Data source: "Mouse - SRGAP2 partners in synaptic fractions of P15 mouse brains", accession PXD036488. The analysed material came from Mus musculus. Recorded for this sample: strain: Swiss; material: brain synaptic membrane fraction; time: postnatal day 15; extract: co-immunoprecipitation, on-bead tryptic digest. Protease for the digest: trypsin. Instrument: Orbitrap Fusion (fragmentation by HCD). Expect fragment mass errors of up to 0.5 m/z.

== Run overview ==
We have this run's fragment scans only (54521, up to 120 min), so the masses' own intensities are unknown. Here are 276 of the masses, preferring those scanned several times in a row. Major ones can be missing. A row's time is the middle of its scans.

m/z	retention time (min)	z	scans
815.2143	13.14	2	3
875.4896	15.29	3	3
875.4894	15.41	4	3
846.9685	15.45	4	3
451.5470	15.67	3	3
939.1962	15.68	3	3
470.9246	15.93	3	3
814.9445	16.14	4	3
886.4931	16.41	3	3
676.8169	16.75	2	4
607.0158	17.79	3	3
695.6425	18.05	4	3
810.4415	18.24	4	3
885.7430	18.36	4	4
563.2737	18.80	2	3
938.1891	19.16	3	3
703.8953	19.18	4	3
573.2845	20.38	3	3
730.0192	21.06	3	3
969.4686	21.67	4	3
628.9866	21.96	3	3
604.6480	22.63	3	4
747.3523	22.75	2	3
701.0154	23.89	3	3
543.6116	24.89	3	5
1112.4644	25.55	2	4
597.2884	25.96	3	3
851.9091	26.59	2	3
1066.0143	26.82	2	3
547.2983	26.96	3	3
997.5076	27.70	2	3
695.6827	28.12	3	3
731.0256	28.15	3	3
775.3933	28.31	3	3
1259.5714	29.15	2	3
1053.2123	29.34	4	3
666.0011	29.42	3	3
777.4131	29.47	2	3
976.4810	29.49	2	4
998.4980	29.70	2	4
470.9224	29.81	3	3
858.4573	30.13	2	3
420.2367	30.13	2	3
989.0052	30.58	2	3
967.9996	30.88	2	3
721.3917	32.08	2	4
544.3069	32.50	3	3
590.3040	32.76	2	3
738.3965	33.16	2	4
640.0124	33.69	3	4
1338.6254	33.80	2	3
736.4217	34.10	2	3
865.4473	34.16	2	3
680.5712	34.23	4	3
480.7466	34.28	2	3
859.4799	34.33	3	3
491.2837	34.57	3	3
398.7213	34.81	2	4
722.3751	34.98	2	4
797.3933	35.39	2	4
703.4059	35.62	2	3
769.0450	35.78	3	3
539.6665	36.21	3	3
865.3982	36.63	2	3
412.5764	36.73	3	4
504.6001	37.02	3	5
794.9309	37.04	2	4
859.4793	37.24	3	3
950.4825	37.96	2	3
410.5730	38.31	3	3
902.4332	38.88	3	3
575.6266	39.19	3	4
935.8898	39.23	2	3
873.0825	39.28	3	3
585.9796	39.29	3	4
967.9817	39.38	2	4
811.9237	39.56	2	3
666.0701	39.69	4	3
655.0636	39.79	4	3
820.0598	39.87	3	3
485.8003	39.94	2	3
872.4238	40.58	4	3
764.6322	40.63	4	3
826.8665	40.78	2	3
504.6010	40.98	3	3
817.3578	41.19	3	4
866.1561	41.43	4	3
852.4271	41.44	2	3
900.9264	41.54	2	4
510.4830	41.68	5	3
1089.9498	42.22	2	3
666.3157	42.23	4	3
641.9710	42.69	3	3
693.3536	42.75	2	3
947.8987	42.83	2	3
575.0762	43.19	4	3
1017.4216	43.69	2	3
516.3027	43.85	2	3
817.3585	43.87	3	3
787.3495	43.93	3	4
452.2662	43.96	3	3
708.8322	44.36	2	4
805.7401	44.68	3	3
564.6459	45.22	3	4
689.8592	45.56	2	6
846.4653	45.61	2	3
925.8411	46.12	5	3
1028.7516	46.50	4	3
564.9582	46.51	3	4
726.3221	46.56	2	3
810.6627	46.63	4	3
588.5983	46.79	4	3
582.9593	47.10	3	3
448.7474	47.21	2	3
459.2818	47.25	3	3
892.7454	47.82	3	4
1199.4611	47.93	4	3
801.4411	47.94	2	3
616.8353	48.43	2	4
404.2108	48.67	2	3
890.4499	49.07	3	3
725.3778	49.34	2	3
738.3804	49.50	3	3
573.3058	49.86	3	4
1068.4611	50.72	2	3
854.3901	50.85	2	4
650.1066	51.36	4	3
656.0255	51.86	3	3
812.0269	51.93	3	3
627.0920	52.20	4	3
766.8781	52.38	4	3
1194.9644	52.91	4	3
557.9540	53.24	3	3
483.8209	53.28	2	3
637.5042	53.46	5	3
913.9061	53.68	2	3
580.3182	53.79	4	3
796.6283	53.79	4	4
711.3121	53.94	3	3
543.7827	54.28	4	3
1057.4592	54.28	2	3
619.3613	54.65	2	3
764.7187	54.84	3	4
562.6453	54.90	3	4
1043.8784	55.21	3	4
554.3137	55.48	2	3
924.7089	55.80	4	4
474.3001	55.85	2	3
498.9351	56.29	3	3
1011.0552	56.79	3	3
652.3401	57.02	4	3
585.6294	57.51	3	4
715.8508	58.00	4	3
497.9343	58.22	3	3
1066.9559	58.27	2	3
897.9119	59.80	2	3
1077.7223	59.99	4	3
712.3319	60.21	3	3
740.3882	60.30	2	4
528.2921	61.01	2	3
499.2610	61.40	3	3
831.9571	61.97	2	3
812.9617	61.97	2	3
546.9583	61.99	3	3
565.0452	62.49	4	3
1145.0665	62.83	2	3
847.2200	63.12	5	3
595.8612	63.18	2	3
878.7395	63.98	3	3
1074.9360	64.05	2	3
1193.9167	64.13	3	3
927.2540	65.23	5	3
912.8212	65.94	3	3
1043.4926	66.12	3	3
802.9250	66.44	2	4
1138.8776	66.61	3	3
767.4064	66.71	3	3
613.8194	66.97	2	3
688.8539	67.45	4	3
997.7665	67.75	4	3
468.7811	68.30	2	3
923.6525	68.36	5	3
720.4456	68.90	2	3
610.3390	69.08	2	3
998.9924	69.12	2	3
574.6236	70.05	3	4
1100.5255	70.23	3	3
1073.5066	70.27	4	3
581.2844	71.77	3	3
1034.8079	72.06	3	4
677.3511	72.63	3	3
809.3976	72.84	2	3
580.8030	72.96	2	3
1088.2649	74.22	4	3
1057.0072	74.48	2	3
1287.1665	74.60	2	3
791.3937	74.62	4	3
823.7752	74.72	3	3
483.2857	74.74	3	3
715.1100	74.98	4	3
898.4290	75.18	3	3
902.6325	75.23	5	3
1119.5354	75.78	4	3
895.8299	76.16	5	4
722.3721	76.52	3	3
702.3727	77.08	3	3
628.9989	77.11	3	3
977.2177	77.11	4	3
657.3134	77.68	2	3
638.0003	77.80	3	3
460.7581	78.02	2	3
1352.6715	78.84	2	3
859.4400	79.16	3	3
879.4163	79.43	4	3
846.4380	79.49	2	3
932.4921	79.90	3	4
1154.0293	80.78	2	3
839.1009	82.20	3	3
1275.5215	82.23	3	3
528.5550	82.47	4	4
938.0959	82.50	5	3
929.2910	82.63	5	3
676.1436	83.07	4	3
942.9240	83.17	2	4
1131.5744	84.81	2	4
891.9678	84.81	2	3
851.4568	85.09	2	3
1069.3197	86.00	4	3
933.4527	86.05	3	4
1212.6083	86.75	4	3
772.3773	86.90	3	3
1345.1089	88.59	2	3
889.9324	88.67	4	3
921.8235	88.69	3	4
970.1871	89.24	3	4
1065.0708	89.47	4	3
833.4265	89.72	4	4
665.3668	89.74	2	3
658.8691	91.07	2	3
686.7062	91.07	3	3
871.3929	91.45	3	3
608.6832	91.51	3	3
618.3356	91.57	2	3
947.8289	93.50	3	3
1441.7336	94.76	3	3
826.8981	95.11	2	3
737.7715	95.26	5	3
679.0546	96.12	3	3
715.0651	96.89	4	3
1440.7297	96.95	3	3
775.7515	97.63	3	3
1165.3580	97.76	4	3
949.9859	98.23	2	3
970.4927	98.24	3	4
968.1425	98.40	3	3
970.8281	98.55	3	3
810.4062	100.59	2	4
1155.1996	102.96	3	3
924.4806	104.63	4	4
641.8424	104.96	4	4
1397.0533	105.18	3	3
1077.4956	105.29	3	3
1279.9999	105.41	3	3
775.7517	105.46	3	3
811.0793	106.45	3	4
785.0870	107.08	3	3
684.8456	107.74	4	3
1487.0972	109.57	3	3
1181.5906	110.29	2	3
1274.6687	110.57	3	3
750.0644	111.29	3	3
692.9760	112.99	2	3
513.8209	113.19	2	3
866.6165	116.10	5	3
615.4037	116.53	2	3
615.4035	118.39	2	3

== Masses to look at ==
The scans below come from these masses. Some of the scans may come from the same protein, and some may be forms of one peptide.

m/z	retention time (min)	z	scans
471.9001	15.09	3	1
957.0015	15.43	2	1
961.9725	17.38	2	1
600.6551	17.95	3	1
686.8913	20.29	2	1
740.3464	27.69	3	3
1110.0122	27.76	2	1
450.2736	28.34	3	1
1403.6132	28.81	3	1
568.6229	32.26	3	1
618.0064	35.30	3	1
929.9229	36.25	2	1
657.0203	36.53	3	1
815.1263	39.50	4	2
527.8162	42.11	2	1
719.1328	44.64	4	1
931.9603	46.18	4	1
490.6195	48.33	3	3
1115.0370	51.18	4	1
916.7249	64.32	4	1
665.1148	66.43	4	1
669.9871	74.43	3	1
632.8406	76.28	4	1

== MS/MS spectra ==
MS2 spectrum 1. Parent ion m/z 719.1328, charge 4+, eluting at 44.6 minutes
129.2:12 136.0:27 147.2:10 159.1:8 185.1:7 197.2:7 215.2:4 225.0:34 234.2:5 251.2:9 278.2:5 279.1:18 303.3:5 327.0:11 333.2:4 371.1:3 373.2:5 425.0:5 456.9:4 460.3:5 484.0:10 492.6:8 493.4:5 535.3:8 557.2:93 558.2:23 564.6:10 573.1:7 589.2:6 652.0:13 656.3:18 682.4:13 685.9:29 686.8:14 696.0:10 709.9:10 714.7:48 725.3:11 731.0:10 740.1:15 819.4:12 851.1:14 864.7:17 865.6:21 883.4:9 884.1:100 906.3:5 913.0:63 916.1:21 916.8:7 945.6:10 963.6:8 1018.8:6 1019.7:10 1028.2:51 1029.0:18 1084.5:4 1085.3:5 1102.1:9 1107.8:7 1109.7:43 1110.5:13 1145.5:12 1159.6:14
Candidate peptides:
  HSPYRTLEPVRPPVVPNDYVPSPTR | 0.90
Protein: Abl interactor 2 (Abi2, P62484)
Marked peaks: 136.0: imm(Y), 197.2: a2, 225.0: b2, 279.1: y5++, 373.2: y3, 460.3: y4, 557.2: y5, 558.2: y5 isotope, 656.3: y6, 685.9: b18+++, 714.7: parent-H2O++++, 725.3: b6-NH3, 740.1: b19+++, 819.4: y7, 864.7: b15++, 884.1: y23+++, 913.0: y24+++, 945.6: y17++, 1028.2: b18++, 1109.7: b19++, 1145.5: y10, 1159.6: b20++

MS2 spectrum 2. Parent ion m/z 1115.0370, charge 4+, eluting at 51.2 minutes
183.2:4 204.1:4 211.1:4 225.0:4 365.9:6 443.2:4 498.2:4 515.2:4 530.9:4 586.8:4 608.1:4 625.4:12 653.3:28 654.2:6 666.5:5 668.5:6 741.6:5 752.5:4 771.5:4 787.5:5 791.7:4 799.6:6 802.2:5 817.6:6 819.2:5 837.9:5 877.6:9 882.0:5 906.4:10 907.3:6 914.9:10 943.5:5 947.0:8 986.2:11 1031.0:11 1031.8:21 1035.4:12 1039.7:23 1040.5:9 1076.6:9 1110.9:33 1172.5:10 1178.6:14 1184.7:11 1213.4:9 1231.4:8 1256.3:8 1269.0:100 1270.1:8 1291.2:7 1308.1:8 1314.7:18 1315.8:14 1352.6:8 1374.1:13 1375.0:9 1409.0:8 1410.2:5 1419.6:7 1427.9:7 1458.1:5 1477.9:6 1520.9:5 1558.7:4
Candidate peptides:
  VSDTIHPNNYLIRTEPEQGTLYSPEQTSLHESEGSLGNSR via the M+1 peak | 0.55
  VSDTIHPNNYLIRTEPEQGTLYSPEQ[Deamidated]TSLHESEGSLGNSR | 0.15
  VSDTIHPNNYLIRTEPEQ[Deamidated]GTLYSPEQTSLHESEGSLGNSR | 0.10
  another sequence or form | 0.20
Protein: Plakophilin-4 (Pkp4, Q68FH0), if the peptide is right
Marked peaks (best match): 498.2: b5-H2O, 586.8: y11++, 625.4: a6, 653.3: b6, 654.2: b6 isotope, 819.2: y8, 877.6: b15++, 906.4: y9, 907.3: y9 isotope, 914.9: y17++, 1035.4: y10, 1039.7: y19++, 1172.5: y11, 1213.4: b32+++, 1269.0: y34+++, 1314.7: y35+++ or b23++

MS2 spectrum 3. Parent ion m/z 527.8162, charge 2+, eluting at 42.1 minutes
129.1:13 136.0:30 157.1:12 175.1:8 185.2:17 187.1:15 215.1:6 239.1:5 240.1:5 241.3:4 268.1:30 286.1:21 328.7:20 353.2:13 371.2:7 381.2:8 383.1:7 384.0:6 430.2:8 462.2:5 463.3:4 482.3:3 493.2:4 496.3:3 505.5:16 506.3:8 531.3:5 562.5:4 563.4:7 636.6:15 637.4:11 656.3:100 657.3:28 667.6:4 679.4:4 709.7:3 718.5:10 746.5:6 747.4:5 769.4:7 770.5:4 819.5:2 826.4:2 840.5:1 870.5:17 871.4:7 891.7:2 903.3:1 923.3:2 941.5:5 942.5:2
Candidate peptides:
  LATIPEALAR | 0.99
Protein: Galactose-3-O-sulfotransferase 3 (Gal3st3, P61315)
Marked peaks: 157.1: a2 or y1-H2O, 175.1: y1, 185.2: b2, 268.1: b3-H2O, 286.1: b3, 328.7: y6++, 371.2: a4, 381.2: b4-H2O, 430.2: y4, 462.2: y9-H2O++, 496.3: b5, 656.3: y6, 657.3: y6 isotope, 679.4: b7-NH3, 769.4: y7, 770.5: y7 isotope, 870.5: y8, 871.4: y8 isotope, 941.5: y9, 942.5: y9 isotope

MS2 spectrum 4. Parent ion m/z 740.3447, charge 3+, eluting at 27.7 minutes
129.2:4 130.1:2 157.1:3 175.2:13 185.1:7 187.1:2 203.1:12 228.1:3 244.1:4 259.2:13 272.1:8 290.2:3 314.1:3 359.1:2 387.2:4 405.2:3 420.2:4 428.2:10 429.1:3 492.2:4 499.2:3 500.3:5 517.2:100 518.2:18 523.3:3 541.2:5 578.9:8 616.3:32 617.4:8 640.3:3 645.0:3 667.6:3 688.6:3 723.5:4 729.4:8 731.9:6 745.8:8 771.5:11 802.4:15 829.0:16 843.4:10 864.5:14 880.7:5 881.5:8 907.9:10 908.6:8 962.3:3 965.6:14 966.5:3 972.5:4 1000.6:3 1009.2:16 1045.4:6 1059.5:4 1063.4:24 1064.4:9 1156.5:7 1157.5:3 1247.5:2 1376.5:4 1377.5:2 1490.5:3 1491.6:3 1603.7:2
Candidate peptides:
  DSSDSADGRATPSENLVPSSAR | 0.99
Protein: Cleavage and polyadenylation specificity factor subunit 7 (Cpsf7, Q8BTV2)
Marked peaks: 157.1: y1-H2O, 175.2: y1, 185.1: b2-H2O, 203.1: b2, 228.1: y2-H2O, 259.2: y5++, 272.1: b3-H2O, 290.2: b3, 387.2: b4-H2O, 405.2: b4, 420.2: y4, 492.2: b5, 499.2: y5-H2O, 517.2: y5, 518.2: y5 isotope, 523.3: b11-H2O++, 578.9: y11++, 616.3: y6, 617.4: y6 isotope, 729.4: y7, 745.8: b15++, 771.5: y15++, 802.4: b16++, 829.0: y16++, 843.4: y8, 864.5: y17++, 907.9: y18++, 962.3: b10, 965.6: y19++, 972.5: y9, 1009.2: y20++, 1045.4: b11-H2O, 1059.5: y10, 1063.4: b11, 1064.4: b11 isotope, 1156.5: y11, 1157.5: y11 isotope, 1247.5: b13, 1376.5: b14, 1377.5: b14 isotope, 1490.5: b15, 1491.6: b15 isotope, 1603.7: b16

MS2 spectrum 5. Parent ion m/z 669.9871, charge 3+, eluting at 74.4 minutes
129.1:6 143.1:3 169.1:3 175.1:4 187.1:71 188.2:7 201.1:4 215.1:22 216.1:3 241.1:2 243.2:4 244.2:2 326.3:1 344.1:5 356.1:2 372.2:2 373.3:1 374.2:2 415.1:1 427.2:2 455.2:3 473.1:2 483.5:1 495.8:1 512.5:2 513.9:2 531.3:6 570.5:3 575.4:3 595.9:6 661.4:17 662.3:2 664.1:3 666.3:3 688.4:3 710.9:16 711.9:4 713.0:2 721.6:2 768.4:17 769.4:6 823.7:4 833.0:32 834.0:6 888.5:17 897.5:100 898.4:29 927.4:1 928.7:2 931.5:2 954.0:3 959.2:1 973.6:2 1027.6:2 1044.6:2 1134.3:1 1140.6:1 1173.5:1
Candidate peptides:
  TLEEDVMEAMGIQETRR | 0.99
Protein: Large ribosomal subunit protein uL24m (Mrpl24, Q9CQ06)
Marked peaks: 175.1: y1, 187.1: a2, 215.1: b2, 344.1: b3, 455.2: b4-H2O, 473.1: b4, 531.3: y9++, 575.4: b10++, 595.9: y10++, 661.4: y11++, 664.1: parent-H2O+++, 710.9: y12++, 768.4: y13++, 833.0: y14++, 888.5: y15-H2O++, 897.5: y15++, 954.0: y16++

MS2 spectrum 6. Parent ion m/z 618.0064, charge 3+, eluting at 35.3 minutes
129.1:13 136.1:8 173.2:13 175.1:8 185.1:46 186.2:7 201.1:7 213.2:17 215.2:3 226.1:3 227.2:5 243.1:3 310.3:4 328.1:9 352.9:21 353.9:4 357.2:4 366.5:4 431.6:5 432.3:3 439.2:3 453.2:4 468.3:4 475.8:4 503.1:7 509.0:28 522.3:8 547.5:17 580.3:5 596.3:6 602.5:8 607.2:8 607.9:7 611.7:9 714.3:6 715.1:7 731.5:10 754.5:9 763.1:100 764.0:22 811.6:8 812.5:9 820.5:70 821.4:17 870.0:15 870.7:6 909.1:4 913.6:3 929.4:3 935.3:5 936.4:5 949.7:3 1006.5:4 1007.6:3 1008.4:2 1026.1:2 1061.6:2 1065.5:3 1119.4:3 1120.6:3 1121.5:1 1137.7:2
Candidate peptides:
  LVDPVDRKPTEIQWR | 0.99
Protein: Large ribosomal subunit protein uL24m (Mrpl24, Q9CQ06)
Marked peaks: 175.1: y1, 185.1: a2, 213.2: b2, 328.1: b3, 366.5: y5++, 509.0: y12+++, 547.5: y13+++, 602.5: y4, 607.2: y9++, 731.5: y5, 763.1: y12++, 820.5: y13++, 870.0: y14++, 929.4: y7

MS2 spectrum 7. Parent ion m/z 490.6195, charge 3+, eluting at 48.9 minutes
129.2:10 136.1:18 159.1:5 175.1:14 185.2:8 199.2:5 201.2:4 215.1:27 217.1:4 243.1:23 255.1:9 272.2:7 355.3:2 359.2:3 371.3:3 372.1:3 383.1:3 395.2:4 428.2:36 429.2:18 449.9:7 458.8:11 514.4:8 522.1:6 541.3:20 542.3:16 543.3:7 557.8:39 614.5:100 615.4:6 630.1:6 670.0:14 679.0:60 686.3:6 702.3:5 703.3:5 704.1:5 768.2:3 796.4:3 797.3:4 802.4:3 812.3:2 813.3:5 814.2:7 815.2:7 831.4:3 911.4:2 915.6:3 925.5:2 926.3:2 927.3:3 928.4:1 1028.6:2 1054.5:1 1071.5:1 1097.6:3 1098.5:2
Candidate peptides:
  LTIVNSSVLDRPR | 0.99
Protein: Sortilin-related receptor (Sorl1, O88307)
Marked peaks: 175.1: y1, 215.1: b2, 255.1: y2-NH3, 272.2: y2, 428.2: y3, 541.3: b5, 670.0: y12-H2O++, 679.0: y12++, 796.4: b8-H2O

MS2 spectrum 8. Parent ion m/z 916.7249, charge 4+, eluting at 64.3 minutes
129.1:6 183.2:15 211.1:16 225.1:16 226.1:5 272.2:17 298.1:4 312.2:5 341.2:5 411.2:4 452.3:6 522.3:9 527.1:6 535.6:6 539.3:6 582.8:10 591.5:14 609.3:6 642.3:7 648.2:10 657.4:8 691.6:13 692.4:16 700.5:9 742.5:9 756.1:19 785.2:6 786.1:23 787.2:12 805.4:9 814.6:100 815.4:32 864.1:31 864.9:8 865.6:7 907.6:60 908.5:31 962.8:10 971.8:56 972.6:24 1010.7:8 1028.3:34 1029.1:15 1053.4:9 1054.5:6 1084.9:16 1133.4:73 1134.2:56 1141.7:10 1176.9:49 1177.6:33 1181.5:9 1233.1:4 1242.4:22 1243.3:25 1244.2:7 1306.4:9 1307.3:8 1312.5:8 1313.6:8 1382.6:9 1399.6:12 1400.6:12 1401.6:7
Candidate peptides:
  SHPSLSTTNQQMSPIIQSVGSTSSSPALLGIREPR | 0.99
Protein: Plakophilin-4 (Pkp4, Q68FH0)
Marked peaks: 225.1: b2, 272.2: y2, 522.3: b5, 539.3: y4-H2O, 591.5: b11++, 609.3: b6, 700.5: b13++, 742.5: y14++, 756.1: y22+++, 786.1: y15++, 805.4: b15++, 814.6: y16++, 864.1: y17++, 907.6: y18++, 962.8: y19-H2O++, 971.8: y19++, 1028.3: y20++, 1053.4: b10, 1054.5: b10 isotope, 1084.9: y21++, 1133.4: y22++, 1141.7: b22++, 1176.9: y23++, 1181.5: b11, 1233.1: y24-H2O++, 1242.4: y24++, 1306.4: y25++, 1312.5: b12, 1382.6: y13 or b13-NH3, 1399.6: b13, 1400.6: b13 isotope

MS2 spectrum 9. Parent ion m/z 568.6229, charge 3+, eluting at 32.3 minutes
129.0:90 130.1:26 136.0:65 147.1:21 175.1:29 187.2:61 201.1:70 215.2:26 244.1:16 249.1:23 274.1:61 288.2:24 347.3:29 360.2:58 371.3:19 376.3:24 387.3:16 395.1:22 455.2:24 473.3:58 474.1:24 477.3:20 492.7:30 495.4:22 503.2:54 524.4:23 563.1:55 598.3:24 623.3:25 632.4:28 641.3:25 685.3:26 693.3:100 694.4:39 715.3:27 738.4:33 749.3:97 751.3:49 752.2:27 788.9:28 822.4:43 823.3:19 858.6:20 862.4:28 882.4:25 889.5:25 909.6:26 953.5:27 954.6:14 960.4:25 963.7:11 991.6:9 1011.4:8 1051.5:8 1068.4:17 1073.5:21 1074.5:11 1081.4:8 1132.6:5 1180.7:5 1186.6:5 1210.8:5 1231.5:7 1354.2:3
Candidate peptides:
  DLGHTVQMEGYLGRK | 0.99
Protein: Spectrin beta chain (Sptb, Q3UGX2)
Marked peaks: 129.0: y1-H2O, 136.0: imm(Y), 147.1: y1, 201.1: a2, 347.3: y6++, 360.2: y3, 376.3: b7++, 455.2: y4-H2O, 473.3: y4, 477.3: y8++, 492.7: y13+++, 623.3: b6, 632.4: y11-H2O++, 641.3: y11++, 693.3: y6, 694.4: y6 isotope, 738.4: y13++, 751.3: b7, 752.2: b7 isotope, 822.4: y7, 823.3: y7 isotope, 882.4: b8, 953.5: y8, 954.6: y8 isotope, 1011.4: b9, 1068.4: b10, 1081.4: y9, 1180.7: y10, 1231.5: b11

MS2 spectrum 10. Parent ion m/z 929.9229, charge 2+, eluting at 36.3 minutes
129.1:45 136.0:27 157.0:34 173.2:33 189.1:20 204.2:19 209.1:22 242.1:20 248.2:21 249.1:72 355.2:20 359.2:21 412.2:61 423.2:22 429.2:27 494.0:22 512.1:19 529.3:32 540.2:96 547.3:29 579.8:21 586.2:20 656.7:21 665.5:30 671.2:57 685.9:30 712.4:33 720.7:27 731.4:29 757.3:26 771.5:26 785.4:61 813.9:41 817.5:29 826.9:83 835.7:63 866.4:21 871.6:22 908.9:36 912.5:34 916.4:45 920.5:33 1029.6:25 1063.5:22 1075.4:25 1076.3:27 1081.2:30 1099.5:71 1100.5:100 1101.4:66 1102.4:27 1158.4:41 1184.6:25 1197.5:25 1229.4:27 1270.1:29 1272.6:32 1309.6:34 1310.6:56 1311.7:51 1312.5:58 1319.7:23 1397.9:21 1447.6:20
Candidate peptides:
  [Gln->pyro-Glu]-QHYQMIQREDQETAV | 0.99
Protein: Diacylglycerol kinase zeta (Dgkz, Q80UP3)
Marked peaks: 136.0: imm(Y), 189.1: y2, 249.1: b2, 412.2: b3, 512.1: a4, 529.3: y5-H2O or y9-H2O++, 540.2: b4, 547.3: y5, 671.2: b5, 785.4: b12++, 871.6: b14++, 912.5: b7, 1075.4: y9, 1197.5: b9, 1312.5: b10, 1319.7: y11, 1447.6: y12

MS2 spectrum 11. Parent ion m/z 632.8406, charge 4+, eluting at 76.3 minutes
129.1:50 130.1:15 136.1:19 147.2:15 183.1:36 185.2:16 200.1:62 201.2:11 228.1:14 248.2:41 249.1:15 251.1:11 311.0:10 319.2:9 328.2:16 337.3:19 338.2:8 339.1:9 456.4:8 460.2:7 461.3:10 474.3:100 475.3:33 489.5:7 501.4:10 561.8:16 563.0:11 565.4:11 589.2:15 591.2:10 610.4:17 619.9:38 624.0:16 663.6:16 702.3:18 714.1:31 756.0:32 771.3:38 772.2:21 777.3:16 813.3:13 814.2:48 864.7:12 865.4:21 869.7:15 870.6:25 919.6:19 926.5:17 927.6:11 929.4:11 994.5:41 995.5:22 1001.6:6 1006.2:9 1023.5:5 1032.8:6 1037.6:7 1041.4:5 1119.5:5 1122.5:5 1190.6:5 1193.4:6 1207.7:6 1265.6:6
Candidate peptides:
  AQQVIHIIDFGLAKEYIDPETK | 0.99
Protein: Casein kinase I isoform gamma-3 (Csnk1g3, Q8C4X2)
Marked peaks: 129.1: y1-H2O, 136.1: imm(Y), 147.2: y1, 183.1: b2-NH3, 200.1: b2, 248.2: y2, 328.2: b3, 474.3: y4, 475.3: y4 isotope, 561.8: y9++, 589.2: y5, 702.3: y6, 756.0: y13++, 777.3: y20+++, 813.3: y14++, 865.4: y7, 926.5: y16++, 994.5: y8, 995.5: y8 isotope, 1001.6: b9-NH3, 1122.5: y9

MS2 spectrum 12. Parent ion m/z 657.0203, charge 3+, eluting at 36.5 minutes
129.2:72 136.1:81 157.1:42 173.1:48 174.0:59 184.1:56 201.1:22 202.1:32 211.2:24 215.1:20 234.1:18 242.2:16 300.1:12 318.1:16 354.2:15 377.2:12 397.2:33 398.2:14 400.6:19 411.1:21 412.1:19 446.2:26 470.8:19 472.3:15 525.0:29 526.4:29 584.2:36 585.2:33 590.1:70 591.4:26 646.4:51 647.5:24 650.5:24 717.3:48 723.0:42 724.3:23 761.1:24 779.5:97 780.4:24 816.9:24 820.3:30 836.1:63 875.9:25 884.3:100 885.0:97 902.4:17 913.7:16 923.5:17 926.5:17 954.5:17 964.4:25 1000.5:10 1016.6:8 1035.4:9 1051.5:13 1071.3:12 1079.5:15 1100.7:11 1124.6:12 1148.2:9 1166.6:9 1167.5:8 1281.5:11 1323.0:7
Candidate peptides:
  NSPLLDRASLGQASIQNGK | 0.99
Protein: Serine/threonine-protein kinase MARK2 (Mark2, Q05512)
Marked peaks: 129.2: y1-H2O, 174.0: a2, 184.1: b2-H2O, 202.1: b2, 300.1: y3-H2O, 318.1: y3, 446.2: y4, 590.1: y17+++, 646.4: y6, 647.5: y6 isotope, 717.3: y7, 723.0: y14++, 779.5: y15++, 836.1: y16++, 884.3: y17++, 902.4: y9, 954.5: b9, 1124.6: b11

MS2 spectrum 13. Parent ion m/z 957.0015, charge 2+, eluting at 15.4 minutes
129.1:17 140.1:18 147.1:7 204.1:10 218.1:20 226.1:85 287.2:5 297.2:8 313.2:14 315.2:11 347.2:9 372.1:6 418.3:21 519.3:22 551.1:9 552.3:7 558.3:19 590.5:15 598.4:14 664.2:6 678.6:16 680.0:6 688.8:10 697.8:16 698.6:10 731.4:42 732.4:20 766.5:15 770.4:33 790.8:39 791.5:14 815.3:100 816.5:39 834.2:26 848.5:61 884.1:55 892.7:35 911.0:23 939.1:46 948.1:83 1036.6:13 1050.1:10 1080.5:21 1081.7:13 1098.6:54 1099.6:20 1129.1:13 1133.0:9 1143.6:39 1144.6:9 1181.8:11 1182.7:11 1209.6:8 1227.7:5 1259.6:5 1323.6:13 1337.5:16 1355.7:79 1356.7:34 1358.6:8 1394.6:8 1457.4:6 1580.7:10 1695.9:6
Candidate peptides:
  SASSPKPDTKVPQATAEAK | 0.99
Protein: Cell cycle exit and neuronal differentiation protein 1 (Cend1, Q9JKC6)
Marked peaks: 129.1: y1-H2O, 147.1: y1, 218.1: y2 or a3, 315.2: b4-H2O, 347.2: y3, 418.3: y4, 519.3: y5, 558.3: b6, 590.5: y6, 598.4: b12++, 678.6: y13++, 770.4: b8, 790.8: y15++, 815.3: y8, 816.5: y8 isotope, 848.5: b17++, 884.1: b18++, 948.1: parent-H2O++, 1080.5: b11-H2O, 1081.7: b11-H2O isotope, 1098.6: b11, 1099.6: b11 isotope, 1143.6: y11, 1144.6: y11 isotope, 1323.6: b13, 1355.7: y13, 1356.7: y13 isotope, 1580.7: y15, 1695.9: b17

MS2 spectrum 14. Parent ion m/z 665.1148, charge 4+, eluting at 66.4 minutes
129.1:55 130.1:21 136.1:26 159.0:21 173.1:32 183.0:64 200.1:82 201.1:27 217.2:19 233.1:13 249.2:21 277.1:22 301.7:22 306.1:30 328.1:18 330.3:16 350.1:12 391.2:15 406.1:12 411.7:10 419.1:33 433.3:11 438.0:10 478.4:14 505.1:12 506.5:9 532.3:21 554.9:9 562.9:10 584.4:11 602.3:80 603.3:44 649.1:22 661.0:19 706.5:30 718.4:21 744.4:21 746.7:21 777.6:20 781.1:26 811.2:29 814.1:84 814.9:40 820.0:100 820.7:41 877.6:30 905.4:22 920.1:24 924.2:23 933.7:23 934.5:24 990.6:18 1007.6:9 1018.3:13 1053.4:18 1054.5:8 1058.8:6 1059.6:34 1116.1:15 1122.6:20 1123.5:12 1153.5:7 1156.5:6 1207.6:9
Candidate peptides:
  AQQVIHIIDFGLAKEYIDPETKK via the M+1 peak | 0.99
Protein: Casein kinase I isoform gamma-3 (Csnk1g3, Q8C4X2)
Marked peaks: 129.1: y1-H2O, 136.1: imm(Y), 183.0: b2-NH3, 200.1: b2, 301.7: y5++, 328.1: b3, 505.1: y4, 584.4: y5-H2O, 602.3: y5, 706.5: y18+++, 744.4: y19+++, 746.7: y13++, 820.0: y14++ or y21+++, 877.6: y15++, 990.6: y17++ or a9, 1058.8: y18++, 1116.1: y19++, 1122.6: y9, 1123.5: y9 isotope

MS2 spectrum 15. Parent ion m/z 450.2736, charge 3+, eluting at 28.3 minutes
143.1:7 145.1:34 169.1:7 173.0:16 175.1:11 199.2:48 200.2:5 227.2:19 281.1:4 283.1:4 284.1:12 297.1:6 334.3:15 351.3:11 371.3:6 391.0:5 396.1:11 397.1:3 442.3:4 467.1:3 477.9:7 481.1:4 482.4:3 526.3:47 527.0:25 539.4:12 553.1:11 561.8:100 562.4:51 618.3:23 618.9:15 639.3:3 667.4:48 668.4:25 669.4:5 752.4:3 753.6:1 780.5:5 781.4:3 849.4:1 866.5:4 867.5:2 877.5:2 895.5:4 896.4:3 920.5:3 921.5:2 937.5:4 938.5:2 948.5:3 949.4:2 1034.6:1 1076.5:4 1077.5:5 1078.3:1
Candidate peptides:
  IIAPANLERPVR | 0.99
Protein: Abl interactor 2 (Abi2, P62484)
Marked peaks: 175.1: y1, 199.2: a2, 227.2: b2, 351.3: y9+++, 371.3: y3, 442.3: y7++, 477.9: y8++, 526.3: y9++, 553.1: y10-H2O++, 561.8: y10++, 618.3: y11++, 639.3: y5-NH3, 866.5: y7-NH3, 867.5: y7-NH3 isotope

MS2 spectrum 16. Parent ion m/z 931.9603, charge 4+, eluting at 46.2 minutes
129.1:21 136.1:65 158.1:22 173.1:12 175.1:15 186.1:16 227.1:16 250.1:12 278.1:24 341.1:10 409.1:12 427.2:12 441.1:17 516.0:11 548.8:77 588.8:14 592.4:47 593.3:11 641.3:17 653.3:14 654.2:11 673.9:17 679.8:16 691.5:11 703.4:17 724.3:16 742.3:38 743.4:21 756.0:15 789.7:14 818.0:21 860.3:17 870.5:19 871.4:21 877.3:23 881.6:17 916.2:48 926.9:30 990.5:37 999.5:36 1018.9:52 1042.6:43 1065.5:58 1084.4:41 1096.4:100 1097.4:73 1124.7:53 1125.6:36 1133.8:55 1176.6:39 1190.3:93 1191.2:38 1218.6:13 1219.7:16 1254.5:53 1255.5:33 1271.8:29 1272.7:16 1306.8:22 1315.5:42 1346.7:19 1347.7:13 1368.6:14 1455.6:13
Candidate peptides:
  VSDTIHPNNYLIRTEPEQGTLYSPEQTSLHER | 0.99
Protein: a variant or close relative of Plakophilin-4 (Pkp4, Q68FH0)
Marked peaks: 136.1: imm(Y), 175.1: y1, 441.1: y3, 516.0: b5, 548.8: y9++, 592.4: y10++, 641.3: y5, 653.3: b6, 673.9: y11++, 703.4: b18+++, 724.3: y6-H2O, 742.3: y6, 743.4: y6 isotope, 756.0: b20+++, 870.5: y7, 877.3: b15++ or b23+++, 990.5: b17++, 999.5: y8, 1096.4: y9, 1097.4: y9 isotope, 1124.7: b20-H2O++, 1133.8: b20++, 1190.3: b21++, 1254.5: b11, 1255.5: b11 isotope, 1271.8: b22++, 1315.5: b23++, 1346.7: y11, 1347.7: y11 isotope

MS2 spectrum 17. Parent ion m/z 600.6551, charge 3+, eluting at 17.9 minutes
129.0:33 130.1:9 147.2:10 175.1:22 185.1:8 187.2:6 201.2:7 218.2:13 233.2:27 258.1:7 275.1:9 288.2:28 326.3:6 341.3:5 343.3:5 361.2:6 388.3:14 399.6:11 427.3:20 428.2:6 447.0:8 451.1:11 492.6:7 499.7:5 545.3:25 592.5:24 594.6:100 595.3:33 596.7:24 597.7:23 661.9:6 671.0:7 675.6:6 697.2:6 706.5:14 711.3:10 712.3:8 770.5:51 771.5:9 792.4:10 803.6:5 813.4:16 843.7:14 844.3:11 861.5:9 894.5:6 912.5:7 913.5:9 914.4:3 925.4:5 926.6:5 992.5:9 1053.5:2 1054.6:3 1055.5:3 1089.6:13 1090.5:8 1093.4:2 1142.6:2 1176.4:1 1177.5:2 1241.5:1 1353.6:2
Candidate peptides:
  IFKANHPMDAEVTKAK | 0.99
Protein: AP-2 complex subunit alpha-1 (Ap2a1, P17426)
Marked peaks: 129.0: y1-H2O, 147.2: y1, 201.2: y2-NH3, 218.2: y2, 233.2: a2, 361.2: a3, 545.3: y10++, 594.6: parent-H2O+++, 661.9: y12-H2O++, 671.0: y12++, 675.6: y6, 706.5: y13++, 711.3: b6, 770.5: y14++, 792.4: b14++, 844.3: y15++, 861.5: y8, 992.5: y9, 1054.6: b9, 1055.5: b9 isotope, 1089.6: y10, 1090.5: y10 isotope, 1353.6: b12

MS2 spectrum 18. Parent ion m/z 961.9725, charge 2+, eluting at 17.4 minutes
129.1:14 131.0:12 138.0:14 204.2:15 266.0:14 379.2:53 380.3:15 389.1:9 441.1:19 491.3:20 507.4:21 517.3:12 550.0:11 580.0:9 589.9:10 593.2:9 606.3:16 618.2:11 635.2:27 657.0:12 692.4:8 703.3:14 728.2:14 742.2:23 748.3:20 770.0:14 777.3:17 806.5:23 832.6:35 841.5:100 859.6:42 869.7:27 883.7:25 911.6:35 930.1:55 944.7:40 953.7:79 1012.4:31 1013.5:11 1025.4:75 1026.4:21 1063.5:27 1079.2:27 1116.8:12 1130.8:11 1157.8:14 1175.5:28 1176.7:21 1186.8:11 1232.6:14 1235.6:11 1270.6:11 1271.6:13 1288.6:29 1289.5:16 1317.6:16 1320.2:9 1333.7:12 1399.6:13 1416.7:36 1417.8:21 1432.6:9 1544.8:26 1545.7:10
Candidate peptides:
  LQHQQLYYQDDSTRK | 0.99
Protein: Plakophilin-4 (Pkp4, Q68FH0)
Marked peaks: 129.1: y1-H2O, 379.2: b3, 380.3: b3 isotope, 491.3: y4, 507.4: b4, 606.3: y5, 635.2: b5, 703.3: y6-H2O, 748.3: b6, 841.5: y13++, 911.6: b7, 1012.4: y8, 1013.5: y8 isotope, 1175.5: y9, 1176.7: y9 isotope, 1270.6: y10-H2O, 1271.6: y10-NH3, 1288.6: y10, 1289.5: y10 isotope, 1317.6: b10, 1399.6: y11-NH3, 1416.7: y11, 1417.8: y11 isotope, 1432.6: b11, 1544.8: y12, 1545.7: y12 isotope

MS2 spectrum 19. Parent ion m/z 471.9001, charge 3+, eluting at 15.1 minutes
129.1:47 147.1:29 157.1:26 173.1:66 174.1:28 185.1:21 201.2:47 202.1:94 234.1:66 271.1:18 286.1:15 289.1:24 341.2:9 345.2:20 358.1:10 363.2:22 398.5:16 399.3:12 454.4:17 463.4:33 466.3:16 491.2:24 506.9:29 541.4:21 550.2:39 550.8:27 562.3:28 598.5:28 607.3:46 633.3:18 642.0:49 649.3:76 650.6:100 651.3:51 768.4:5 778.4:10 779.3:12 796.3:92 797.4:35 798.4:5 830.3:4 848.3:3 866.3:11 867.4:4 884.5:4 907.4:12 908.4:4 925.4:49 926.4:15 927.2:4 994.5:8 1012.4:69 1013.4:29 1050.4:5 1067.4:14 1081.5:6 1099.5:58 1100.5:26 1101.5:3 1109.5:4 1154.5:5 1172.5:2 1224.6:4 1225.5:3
Candidate peptides:
  ISNSSEFSAKESK | 0.99
Protein: Pleckstrin and Sec7 domain containing 3 (Psd3, Q8C0E9)
Marked peaks: 129.1: y1-H2O, 147.1: y1, 173.1: a2, 201.2: b2, 234.1: y2, 345.2: y3-H2O, 363.2: y3, 398.5: y7++, 454.4: y8-H2O++, 463.4: y8++, 491.2: y4, 506.9: y9++, 541.4: y10-H2O++, 550.2: y10++, 562.3: y5, 598.5: y11-H2O++, 607.3: y11++, 649.3: y6, 650.6: y12++, 778.4: y7-H2O, 779.3: y7-NH3, 796.3: y7, 797.4: y7 isotope, 907.4: y8-H2O, 925.4: y8, 926.4: y8 isotope, 994.5: y9-H2O, 1012.4: y9, 1013.4: y9 isotope, 1081.5: y10-H2O, 1099.5: y10, 1100.5: y10 isotope

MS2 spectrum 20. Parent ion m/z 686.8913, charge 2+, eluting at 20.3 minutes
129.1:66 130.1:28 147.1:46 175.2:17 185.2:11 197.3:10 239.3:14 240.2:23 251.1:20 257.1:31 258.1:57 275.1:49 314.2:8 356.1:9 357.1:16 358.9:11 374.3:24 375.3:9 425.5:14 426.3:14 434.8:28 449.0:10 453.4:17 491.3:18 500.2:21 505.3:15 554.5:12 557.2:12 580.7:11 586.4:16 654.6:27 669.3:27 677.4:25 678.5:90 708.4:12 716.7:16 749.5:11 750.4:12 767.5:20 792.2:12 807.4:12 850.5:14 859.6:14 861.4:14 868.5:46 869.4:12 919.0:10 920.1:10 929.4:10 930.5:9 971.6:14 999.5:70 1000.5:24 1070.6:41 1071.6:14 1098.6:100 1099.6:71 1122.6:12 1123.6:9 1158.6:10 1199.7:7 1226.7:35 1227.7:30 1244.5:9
Candidate peptides:
  IALRNQATMVQK | 0.99
Protein: Diacylglycerol kinase zeta (Dgkz, Q80UP3)
Marked peaks: 129.1: y1-H2O, 147.1: y1, 185.2: b2, 257.1: y2-H2O, 275.1: y2, 356.1: y3-H2O, 374.3: y3, 375.3: y3 isotope, 505.3: y4, 677.4: y6, 749.5: b7-H2O, 750.4: b7-NH3, 767.5: b7, 850.5: b8-H2O, 868.5: b8, 869.4: b8 isotope, 971.6: a9, 999.5: b9, 1000.5: b9 isotope, 1098.6: b10, 1099.6: b10 isotope, 1226.7: b11, 1227.7: b11 isotope

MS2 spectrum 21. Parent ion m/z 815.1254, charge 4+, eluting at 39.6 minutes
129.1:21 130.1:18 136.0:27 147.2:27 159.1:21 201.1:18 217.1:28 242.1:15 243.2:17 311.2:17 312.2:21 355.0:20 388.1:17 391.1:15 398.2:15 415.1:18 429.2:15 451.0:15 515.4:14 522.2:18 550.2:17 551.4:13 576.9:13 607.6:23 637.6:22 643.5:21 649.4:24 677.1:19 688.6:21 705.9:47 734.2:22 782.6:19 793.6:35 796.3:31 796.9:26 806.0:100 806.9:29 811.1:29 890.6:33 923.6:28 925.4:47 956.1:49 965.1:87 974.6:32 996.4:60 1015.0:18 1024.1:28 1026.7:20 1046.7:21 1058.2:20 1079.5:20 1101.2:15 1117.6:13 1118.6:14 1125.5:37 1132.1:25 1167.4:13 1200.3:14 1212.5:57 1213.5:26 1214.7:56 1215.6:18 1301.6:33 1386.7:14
Candidate peptides:
  ASTPYNHHGSRDSGPPPSTVSEAEFEEIMK | 0.90
Protein: Cleavage and polyadenylation specificity factor subunit 7 (Cpsf7, Q8BTV2)
Marked peaks: 129.1: y1-H2O, 136.0: imm(Y), 147.2: y1, 159.1: b2, 242.1: b3-H2O, 391.1: y3, 649.4: y5, 705.9: b13++, 734.2: b14++, 796.3: y6, 923.6: b18++, 925.4: y7, 965.1: b19-H2O++ or b9, 996.4: y8, 1125.5: y9, 1212.5: y10, 1213.5: y10 isotope

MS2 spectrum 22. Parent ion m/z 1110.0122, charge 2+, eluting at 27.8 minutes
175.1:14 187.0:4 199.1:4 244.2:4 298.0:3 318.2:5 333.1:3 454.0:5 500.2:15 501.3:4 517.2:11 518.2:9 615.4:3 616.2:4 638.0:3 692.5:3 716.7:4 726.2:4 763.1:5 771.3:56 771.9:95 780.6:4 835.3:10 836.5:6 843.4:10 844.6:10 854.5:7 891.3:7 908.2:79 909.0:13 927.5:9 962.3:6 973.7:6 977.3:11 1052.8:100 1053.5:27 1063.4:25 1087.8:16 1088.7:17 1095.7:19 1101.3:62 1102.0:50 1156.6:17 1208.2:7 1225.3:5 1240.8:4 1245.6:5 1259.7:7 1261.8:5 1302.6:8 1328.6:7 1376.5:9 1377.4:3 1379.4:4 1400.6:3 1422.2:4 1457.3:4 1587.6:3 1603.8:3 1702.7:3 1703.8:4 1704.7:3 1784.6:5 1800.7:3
Same neutral mass as scan 4, in a different charge state and at about the same time. The peaks in common include that scan's b16, y1, y5, y6, y8, y11, y15++ and y18++.
Candidate peptides:
  DSSDSADGRATPSENLVPSSAR | 0.99
Protein: Cleavage and polyadenylation specificity factor subunit 7 (Cpsf7, Q8BTV2)
Marked peaks: 175.1: y1, 333.1: y3, 500.2: y5-NH3, 501.3: y5-NH3 isotope, 517.2: y5, 616.2: y6, 771.3: y15++, 843.4: y8, 891.3: b9, 908.2: y18++, 962.3: b10, 1052.8: y21++, 1063.4: b11, 1101.3: parent-H2O++, 1156.6: y11, 1240.8: y12-NH3, 1328.6: y13, 1376.5: b14, 1377.4: b14 isotope, 1603.8: b16, 1702.7: b17, 1703.8: b17 isotope

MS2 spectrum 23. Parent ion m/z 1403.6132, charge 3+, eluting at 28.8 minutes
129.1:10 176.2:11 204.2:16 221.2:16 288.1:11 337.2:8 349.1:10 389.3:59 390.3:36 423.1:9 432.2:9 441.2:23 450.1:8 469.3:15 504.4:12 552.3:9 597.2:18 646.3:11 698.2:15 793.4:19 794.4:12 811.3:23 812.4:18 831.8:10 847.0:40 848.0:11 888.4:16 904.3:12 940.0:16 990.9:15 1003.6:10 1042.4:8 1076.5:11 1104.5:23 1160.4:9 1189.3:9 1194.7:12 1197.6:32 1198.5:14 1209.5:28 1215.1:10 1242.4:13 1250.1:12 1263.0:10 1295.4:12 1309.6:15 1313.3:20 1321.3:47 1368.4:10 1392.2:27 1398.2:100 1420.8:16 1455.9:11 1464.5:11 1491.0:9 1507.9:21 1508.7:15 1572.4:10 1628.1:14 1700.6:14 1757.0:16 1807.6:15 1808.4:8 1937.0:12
Candidate peptides:
  FTGYQTIQQQSSSETEGEGGNTADASSEEEGDRVEDGKGK | 0.90
Protein: Hepatoma-derived growth factor-related protein 3 (Hdgfl3, Q9JMG7)
Marked peaks: 129.1: y1-H2O, 204.2: y2, 221.2: a2, 288.1: b3-H2O, 389.3: y4, 441.2: a4, 469.3: b4, 504.4: y5, 597.2: b5, 698.2: b6, 793.4: b7-H2O or b14++, 811.3: b7 or y15++, 847.0: y16++, 888.4: y8, 904.3: y17++, 940.0: y18++, 1003.6: y9, 1104.5: y22++, 1189.3: y11 or y24-NH3++, 1197.6: y24++, 1250.1: b24-H2O++, 1321.3: y38+++, 1420.8: y28++, 1464.5: y29++, 1507.9: y30++, 1807.6: y17, 1808.4: y17 isotope

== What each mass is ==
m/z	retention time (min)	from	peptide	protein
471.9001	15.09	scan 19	ISNSSEFSAKESK	Psd3
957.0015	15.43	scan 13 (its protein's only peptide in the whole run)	SASSPKPDTKVPQATAEAK	Cend1 (rests on one peptide)
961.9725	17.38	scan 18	LQHQQLYYQDDSTRK	Pkp4
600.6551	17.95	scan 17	IFKANHPMDAEVTKAK	Ap2a1
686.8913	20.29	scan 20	IALRNQATMVQK	Dgkz
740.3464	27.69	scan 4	DSSDSADGRATPSENLVPSSAR	Cpsf7
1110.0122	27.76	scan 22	DSSDSADGRATPSENLVPSSAR	Cpsf7
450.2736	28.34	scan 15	IIAPANLERPVR	Abi2
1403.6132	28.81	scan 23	FTGYQTIQQQSSSETEGEGGNTADASSEEEGDRVEDGKGK	Hdgfl3
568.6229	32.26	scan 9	DLGHTVQMEGYLGRK	Sptb
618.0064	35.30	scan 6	LVDPVDRKPTEIQWR	Mrpl24
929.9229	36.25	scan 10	[Gln->pyro-Glu]-QHYQMIQREDQETAV	Dgkz
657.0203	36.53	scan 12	NSPLLDRASLGQASIQNGK	Mark2
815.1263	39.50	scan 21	ASTPYNHHGSRDSGPPPSTVSEAEFEEIMK	Cpsf7
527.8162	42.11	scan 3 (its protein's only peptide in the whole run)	LATIPEALAR	Gal3st3 (rests on one peptide)
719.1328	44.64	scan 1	HSPYRTLEPVRPPVVPNDYVPSPTR	Abi2
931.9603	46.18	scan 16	VSDTIHPNNYLIRTEPEQGTLYSPEQTSLHER	a variant or close relative of Pkp4
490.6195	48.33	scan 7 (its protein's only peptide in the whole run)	LTIVNSSVLDRPR	Sorl1 (rests on one peptide)
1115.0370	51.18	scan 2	VSDTIHPNNYLIRTEPEQGTLYSPEQTSLHESEGSLGNSR via the M+1 peak (uncertain)	Pkp4, if the peptide is right
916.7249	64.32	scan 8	SHPSLSTTNQQMSPIIQSVGSTSSSPALLGIREPR	Pkp4
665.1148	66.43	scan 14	AQQVIHIIDFGLAKEYIDPETKK via the M+1 peak	Csnk1g3
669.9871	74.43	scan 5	TLEEDVMEAMGIQETRR	Mrpl24
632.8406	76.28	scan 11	AQQVIHIIDFGLAKEYIDPETK	Csnk1g3

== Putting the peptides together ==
- Scans 1 and 15: 2 peptides of Abl interactor 2 (Abi2, P62484). These scans cover residues 124-135 and 189-213 of its 446 residues.
- Scans 4, 21 and 22: 2 peptides of Cleavage and polyadenylation specificity factor subunit 7 (Cpsf7, Q8BTV2). These scans cover residues 193-214 and 313-342 of its 471 residues.
- Scans 5 and 6: 2 peptides of Large ribosomal subunit protein uL24m (Mrpl24, Q9CQ06). These scans cover residues 122-136 and 193-209 of its 216 residues.
- Scans 8, 16 and 18: 3 peptides of Plakophilin-4 (Pkp4, Q68FH0) or of its close relatives. Scan 2 may belong here too.
- Scans 10 and 20: 2 peptides of Diacylglycerol kinase zeta (Dgkz, Q80UP3). These scans cover residues 614-625 and 915-929 of its 929 residues.
- Scans 11 and 14: 2 peptides of Casein kinase I isoform gamma-3 (Csnk1g3, Q8C4X2). These scans cover residues 177-199 of its 424 residues.